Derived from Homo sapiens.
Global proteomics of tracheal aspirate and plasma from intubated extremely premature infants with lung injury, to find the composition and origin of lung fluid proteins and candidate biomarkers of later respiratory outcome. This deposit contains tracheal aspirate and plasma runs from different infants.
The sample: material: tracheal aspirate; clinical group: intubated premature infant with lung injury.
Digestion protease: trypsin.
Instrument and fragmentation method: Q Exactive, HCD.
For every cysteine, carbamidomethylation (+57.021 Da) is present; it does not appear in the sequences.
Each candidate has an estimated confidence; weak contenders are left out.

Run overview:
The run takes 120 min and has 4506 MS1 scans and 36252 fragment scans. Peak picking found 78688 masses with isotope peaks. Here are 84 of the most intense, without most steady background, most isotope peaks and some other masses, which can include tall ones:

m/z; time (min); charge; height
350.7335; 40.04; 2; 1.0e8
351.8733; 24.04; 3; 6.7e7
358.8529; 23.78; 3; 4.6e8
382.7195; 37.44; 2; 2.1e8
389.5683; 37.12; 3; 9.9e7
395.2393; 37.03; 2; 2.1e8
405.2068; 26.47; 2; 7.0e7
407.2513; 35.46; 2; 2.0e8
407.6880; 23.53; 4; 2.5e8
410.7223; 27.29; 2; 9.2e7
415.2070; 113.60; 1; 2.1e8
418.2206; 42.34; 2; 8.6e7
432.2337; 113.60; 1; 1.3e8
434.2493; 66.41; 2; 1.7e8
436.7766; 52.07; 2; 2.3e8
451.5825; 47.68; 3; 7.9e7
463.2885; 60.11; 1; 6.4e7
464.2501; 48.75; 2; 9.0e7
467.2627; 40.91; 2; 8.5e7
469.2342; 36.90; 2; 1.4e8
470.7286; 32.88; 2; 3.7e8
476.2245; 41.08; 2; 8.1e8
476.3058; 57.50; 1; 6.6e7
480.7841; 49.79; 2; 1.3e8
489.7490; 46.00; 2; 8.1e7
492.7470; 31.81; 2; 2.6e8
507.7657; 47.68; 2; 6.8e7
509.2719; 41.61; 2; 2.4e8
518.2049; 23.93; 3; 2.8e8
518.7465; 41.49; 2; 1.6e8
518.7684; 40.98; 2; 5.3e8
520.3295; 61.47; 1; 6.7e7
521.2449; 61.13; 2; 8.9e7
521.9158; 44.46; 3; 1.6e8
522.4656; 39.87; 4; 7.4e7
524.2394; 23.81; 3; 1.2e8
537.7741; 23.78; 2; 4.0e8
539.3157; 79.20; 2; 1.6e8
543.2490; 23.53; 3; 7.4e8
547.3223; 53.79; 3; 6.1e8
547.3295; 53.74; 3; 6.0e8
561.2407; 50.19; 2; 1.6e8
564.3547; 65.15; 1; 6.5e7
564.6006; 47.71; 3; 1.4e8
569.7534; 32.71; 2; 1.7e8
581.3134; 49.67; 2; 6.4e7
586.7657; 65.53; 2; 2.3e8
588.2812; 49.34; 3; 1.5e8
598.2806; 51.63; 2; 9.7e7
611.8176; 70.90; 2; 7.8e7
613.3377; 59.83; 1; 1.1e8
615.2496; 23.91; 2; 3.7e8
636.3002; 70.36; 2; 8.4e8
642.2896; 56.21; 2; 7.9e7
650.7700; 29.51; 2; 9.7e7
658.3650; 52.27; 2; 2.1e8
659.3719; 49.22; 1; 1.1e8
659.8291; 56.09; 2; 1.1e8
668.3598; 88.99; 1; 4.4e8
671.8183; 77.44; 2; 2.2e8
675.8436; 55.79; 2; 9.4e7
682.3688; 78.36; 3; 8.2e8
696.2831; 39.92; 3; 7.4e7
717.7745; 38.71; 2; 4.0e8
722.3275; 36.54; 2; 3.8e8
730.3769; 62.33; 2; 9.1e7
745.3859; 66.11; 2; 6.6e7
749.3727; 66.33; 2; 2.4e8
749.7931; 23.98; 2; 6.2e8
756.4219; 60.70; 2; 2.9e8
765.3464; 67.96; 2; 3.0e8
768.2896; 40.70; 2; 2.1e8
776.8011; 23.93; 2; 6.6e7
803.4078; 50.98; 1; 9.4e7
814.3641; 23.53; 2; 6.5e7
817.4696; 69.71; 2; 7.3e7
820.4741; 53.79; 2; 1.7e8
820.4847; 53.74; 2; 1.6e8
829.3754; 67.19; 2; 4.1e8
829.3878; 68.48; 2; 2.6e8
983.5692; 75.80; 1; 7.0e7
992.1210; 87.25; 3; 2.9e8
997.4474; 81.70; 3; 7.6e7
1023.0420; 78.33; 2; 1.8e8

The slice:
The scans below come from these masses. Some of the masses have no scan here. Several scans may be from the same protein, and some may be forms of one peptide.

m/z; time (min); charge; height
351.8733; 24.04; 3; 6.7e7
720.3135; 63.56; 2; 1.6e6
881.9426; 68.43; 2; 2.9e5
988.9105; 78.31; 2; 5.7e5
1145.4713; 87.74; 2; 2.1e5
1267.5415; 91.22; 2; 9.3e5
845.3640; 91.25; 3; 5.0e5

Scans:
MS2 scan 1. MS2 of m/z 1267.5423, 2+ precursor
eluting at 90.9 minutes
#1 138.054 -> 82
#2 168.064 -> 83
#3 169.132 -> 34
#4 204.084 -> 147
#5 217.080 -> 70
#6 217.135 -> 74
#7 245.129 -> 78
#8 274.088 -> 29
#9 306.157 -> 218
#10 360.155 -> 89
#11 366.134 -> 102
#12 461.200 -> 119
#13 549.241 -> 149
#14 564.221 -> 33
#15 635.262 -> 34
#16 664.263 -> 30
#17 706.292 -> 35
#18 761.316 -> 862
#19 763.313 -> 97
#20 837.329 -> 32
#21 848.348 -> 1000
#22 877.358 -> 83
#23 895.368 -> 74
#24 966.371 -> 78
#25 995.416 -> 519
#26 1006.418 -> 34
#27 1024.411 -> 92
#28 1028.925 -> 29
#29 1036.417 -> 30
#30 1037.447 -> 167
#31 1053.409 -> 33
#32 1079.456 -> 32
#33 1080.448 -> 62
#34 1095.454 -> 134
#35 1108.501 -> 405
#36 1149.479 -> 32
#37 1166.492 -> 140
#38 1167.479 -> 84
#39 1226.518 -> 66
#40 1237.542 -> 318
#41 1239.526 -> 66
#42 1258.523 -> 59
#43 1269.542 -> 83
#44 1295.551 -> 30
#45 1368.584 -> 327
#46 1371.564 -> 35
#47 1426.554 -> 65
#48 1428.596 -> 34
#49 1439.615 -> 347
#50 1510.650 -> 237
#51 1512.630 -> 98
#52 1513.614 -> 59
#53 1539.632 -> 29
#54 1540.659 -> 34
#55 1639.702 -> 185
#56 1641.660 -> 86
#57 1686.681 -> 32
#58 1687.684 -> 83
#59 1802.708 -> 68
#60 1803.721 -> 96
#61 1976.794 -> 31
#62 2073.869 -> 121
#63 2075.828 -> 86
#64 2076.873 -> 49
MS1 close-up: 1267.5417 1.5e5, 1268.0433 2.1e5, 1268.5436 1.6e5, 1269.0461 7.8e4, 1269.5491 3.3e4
Peak identities:
y7: 848.348
y6: 761.316
y8: 995.416
y9: 1108.501
y12: 1439.615
y11: 1368.584
y10: 1237.542
y13: 1510.650
y2: 306.157
y14: 1639.702
y18^2: 1037.447
y4: 549.241
b11: 1166.492
b10: 1095.454
y18: 2073.869
b4: 461.200
b9: 1024.411
b3: 360.155
b8-H2O: 877.358
b2: 245.129
a2: 217.135
b8: 895.368
int(DT): 217.080
prec-H2O^2: 1258.523
int(PSSYEA): 635.262
b9-H2O: 1006.418
int(PSSYE): 564.221
y19-NH3^2: 1079.456
y5: 664.263
y18-NH3^2: 1028.925
Possible identities:
* LMDTPSSYEAAMELFSPDQDMR (confidence 99%)

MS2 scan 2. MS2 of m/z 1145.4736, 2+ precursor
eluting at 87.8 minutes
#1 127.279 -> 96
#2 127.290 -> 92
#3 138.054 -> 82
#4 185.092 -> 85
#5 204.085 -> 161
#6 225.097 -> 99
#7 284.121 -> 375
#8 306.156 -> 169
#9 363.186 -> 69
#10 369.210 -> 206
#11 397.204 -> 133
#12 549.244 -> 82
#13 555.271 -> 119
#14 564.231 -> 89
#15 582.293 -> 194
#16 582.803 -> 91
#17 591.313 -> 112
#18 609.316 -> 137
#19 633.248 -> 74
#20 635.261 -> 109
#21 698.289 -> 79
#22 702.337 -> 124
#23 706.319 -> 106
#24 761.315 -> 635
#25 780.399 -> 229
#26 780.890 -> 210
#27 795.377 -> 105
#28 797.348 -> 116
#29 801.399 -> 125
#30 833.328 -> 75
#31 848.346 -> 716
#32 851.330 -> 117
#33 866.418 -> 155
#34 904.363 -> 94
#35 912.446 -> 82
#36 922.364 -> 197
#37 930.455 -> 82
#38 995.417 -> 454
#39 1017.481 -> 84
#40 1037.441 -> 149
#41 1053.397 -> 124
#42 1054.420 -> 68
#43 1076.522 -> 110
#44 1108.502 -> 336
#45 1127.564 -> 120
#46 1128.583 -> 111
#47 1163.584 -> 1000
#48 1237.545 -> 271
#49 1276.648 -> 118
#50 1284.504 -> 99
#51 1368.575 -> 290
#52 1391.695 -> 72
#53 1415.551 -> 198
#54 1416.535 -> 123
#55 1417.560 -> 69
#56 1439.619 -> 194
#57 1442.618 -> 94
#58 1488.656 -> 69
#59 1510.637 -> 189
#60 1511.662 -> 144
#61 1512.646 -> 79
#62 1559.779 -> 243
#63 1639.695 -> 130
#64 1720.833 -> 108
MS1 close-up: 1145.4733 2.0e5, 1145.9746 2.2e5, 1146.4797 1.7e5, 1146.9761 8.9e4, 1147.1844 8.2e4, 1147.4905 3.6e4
Compared with scan 1, the neutral mass is about 244.14 Da lighter. The peaks in common include scan 1's y8, y9, y10, y11, y12, y13, y14 and y18^2. Moved by the same mass: that scan's b10 to 851.330 (b8 here), b11 to 922.364 (b9 here).
Peak identities:
y7: 848.346
y6: 761.315
y8: 995.417
y9: 1108.502
y11: 1368.575
y10: 1237.545
b9: 922.364
y12: 1439.619
y13: 1510.637
y2: 306.156
y18^2: 1037.441
y14: 1639.695
b10: 1053.397
b8: 851.330
int(PSSYEA): 635.261
b9-H2O: 904.363
b13: 1442.618
int(PS): 185.092
y4: 549.244
b8-H2O: 833.328
b6-H2O: 633.248
Possible identities:
* DTPSSYEAAMELFSPDQDMR (confidence 99%)

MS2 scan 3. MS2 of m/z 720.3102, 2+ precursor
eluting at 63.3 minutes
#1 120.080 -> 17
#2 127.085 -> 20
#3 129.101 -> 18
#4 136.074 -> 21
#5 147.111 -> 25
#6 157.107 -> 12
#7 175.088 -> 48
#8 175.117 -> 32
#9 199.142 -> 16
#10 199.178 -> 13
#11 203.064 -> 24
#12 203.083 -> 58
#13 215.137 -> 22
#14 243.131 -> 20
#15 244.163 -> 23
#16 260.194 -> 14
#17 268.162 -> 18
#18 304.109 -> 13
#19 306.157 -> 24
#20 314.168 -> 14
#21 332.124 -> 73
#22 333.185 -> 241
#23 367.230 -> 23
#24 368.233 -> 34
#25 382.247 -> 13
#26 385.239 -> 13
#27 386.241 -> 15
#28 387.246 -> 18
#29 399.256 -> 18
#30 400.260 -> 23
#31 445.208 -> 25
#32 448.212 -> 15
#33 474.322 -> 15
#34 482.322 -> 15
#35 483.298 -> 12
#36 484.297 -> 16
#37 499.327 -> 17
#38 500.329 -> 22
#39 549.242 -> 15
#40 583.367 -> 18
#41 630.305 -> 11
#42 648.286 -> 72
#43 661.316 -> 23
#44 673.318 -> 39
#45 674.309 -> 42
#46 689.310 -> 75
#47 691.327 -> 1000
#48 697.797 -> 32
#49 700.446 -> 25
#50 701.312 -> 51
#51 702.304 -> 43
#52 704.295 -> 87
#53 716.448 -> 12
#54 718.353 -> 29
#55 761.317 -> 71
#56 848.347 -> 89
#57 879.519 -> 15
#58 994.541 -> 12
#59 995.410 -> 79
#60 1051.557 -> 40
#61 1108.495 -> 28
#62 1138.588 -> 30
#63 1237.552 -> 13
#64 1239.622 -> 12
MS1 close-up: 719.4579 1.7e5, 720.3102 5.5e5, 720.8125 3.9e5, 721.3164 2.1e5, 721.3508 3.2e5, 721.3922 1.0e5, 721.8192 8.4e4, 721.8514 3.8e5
Against scan 2, the neutral mass is about 850.33 Da lighter. Recurring here: that scan's y2, y4, y6, y7, y8, y9 and y10.
Peak identities:
y7: 848.347
y8: 995.410
b3: 332.124
y6: 761.317
b2: 203.083
a2: 175.088
y1: 175.117
y9: 1108.495
b4: 445.208
y2: 306.157
immonium F: 120.080
y4: 549.242
y10: 1237.552
y1-H2O: 157.107
Possible identities:
* AMELFSPDQDMR (confidence 99%)

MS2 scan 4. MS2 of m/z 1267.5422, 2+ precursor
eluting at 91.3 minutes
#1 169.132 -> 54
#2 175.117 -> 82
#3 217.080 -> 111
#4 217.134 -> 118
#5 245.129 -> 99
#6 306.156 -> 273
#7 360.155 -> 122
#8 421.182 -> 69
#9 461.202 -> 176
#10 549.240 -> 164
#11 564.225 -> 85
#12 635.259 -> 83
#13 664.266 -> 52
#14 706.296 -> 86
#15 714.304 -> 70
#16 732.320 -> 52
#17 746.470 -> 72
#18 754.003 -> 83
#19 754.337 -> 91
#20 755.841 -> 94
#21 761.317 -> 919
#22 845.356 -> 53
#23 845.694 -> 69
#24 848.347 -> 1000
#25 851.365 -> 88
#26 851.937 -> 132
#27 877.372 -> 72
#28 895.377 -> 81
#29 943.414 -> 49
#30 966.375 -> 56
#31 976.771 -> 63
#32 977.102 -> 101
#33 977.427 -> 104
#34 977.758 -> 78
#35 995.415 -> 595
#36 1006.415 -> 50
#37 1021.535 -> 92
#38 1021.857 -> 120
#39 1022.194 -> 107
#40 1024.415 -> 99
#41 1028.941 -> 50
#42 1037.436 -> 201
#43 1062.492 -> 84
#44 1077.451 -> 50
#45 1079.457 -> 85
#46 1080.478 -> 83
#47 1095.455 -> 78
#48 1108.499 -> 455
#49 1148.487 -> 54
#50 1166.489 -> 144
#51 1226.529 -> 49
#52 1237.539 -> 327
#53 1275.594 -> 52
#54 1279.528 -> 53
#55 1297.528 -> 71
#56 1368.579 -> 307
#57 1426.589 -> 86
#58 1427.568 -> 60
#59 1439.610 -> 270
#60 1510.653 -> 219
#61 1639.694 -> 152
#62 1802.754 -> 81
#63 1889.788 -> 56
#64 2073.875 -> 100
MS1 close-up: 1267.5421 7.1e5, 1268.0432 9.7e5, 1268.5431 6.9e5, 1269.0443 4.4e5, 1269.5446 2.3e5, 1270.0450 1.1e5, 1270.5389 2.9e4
Same precursor as scan 1 and at about the same time. The peaks in common include scan 1's y9, y10, y11, y12, y13, y14, y18 and y18^2.
Peak identities:
y7: 848.347
y6: 761.317
y8: 995.415
y9: 1108.499
y10: 1237.539
y11: 1368.579
y2: 306.156
y12: 1439.610
y13: 1510.653
y18^2: 1037.436
b4: 461.202
y4: 549.240
y14: 1639.694
b11: 1166.489
b3: 360.155
a2: 217.134
int(DT): 217.080
y18: 2073.875
b2: 245.129
b9: 1024.415
int(PSSYE): 564.225
y19-NH3^2: 1079.457
int(PSSYEA): 635.259
y1: 175.117
y15: 1802.754
b8: 895.377
b10: 1095.455
b8-H2O: 877.372
b12: 1297.528
b7-H2O: 714.304
y3: 421.182
y16: 1889.788
b11-H2O: 1148.487
b12-H2O: 1279.528
b7: 732.320
y5: 664.266
b10-H2O: 1077.451
b9-H2O: 1006.415
Possible identities:
* LMDTPSSYEAAMELFSPDQDMR (confidence 99%)

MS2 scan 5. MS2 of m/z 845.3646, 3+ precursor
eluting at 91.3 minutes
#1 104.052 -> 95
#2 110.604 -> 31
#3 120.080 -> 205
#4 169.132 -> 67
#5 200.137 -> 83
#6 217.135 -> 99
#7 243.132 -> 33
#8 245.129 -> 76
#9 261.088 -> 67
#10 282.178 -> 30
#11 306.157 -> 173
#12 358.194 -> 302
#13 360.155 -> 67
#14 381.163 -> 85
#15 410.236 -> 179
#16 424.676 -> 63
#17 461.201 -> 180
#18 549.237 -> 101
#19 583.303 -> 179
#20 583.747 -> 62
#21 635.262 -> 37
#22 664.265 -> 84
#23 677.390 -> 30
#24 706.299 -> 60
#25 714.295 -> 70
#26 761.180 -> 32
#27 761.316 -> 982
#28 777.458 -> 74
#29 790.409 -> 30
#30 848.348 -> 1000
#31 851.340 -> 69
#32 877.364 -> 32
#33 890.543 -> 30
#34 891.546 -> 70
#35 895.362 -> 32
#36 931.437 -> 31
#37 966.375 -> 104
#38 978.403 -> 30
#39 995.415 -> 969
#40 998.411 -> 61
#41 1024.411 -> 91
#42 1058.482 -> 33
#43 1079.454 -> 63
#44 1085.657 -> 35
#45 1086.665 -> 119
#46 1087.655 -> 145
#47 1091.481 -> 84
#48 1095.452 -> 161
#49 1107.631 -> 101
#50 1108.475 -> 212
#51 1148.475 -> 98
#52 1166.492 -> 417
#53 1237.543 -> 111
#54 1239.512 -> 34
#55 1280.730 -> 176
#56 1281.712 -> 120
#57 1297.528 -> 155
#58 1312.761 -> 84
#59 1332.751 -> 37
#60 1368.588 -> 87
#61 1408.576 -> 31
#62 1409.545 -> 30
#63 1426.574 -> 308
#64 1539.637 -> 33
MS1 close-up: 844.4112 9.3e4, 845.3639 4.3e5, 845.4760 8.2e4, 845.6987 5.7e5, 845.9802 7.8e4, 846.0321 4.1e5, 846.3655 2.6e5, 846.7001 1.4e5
The same neutral mass as scan 1, in a different charge state and at about the same time. Shared peaks include scan 1's y2, y4, y5, y6, y7, y8, y10 and y11.
Peak identities:
y7: 848.348
y6: 761.316
y8: 995.415
b11: 1166.492
b13: 1426.574
immonium F: 120.080
b4: 461.201
y2: 306.157
b10: 1095.452
b12: 1297.528
y10: 1237.543
y4: 549.237
a2: 217.135
b11-H2O: 1148.475
immonium M: 104.052
b9: 1024.411
y11: 1368.588
y6^2: 381.163
y5: 664.265
y9-NH3: 1091.481
b2: 245.129
int(ME): 261.088
b3: 360.155
y7^2: 424.676
y19-NH3^2: 1079.454
int(PSSYEA): 635.262
int(EL): 243.132
b8-H2O: 877.364
Possible identities:
* LMDTPSSYEAAMELFSPDQDMR (confidence 99%)

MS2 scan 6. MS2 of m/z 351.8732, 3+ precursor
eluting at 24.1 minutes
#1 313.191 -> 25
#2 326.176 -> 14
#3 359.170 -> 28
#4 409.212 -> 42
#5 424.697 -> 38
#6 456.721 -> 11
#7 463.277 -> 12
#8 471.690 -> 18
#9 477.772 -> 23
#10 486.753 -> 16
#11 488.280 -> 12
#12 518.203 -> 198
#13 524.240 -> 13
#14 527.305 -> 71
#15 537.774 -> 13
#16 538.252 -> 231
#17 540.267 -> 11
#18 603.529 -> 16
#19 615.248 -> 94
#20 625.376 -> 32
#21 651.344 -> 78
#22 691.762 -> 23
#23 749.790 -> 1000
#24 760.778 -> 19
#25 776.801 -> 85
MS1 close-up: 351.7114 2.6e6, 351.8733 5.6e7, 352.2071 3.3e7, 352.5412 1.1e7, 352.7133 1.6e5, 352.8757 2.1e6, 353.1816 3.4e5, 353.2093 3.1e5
Peak identities: no ion series assigned
Possible identities: unknown

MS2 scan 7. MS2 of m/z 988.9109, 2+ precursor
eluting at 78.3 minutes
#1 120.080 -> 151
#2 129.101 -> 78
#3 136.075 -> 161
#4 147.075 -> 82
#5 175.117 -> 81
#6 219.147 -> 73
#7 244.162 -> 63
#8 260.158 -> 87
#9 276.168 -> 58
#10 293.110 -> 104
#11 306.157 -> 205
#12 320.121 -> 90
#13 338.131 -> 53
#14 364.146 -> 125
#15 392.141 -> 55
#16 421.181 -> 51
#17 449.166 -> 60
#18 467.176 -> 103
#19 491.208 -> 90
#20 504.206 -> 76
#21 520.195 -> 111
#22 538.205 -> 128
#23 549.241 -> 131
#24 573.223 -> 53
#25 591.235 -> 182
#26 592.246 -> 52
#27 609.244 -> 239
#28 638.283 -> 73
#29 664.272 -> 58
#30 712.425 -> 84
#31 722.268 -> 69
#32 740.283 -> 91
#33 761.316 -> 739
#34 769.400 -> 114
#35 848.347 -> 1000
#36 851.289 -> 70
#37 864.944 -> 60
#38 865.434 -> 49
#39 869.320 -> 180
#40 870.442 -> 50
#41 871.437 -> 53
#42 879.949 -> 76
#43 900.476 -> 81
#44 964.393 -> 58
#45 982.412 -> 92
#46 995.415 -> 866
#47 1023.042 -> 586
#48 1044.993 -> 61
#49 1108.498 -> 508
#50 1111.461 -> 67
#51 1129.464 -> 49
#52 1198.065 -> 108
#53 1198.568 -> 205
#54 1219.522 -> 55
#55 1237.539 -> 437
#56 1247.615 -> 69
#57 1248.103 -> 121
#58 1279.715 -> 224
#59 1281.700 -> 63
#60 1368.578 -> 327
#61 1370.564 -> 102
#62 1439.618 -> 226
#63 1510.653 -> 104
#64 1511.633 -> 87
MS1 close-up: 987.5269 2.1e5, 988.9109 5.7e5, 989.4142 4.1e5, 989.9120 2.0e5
Against scan 2, this peptide measures about 313.13 Da lighter. The peaks in common include scan 2's y6, y7, y8, y9, y10, y11, y12 and y13. Moved by the same mass: scan 2's b8 to 538.205 (b5 here), b9 to 609.244 (b6 here), b10 to 740.283 (b7 here).
Peak identities:
y7: 848.347
y8: 995.415
y6: 761.316
y9: 1108.498
y10: 1237.539
y11: 1368.578
b6: 609.244
y12: 1439.618
y2: 306.157
b6-H2O: 591.235
b8: 869.320
immonium Y: 136.075
immonium F: 120.080
y4: 549.241
b5: 538.205
int(YEA): 364.146
b5-H2O: 520.195
y13: 1510.653
int(YE): 293.110
b4: 467.176
b9: 982.412
b7: 740.283
b3-H2O: 320.121
a2: 147.075
y1: 175.117
b7-H2O: 722.268
b10-H2O: 1111.461
b4-H2O: 449.166
b9-H2O: 964.393
y5: 664.272
y10-H2O: 1219.522
b3: 338.131
y3: 421.181
b10: 1129.464
Possible identities:
* SSYEAAMELFSPDQDMR (confidence 99%)

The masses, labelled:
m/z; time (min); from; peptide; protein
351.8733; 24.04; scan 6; unknown; -
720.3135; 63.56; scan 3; AMELFSPDQDMR; SCGB1A1
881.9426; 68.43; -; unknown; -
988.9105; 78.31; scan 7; SSYEAAMELFSPDQDMR; SCGB1A1
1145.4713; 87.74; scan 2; DTPSSYEAAMELFSPDQDMR; SCGB1A1
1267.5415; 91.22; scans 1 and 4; LMDTPSSYEAAMELFSPDQDMR; SCGB1A1
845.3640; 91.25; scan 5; LMDTPSSYEAAMELFSPDQDMR; SCGB1A1

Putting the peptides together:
- Scans 1, 2, 3, 4, 5 and 7: 4 peptides of Uteroglobin (SCGB1A1, P11684). These scans cover residues 35-56 of its 91 residues.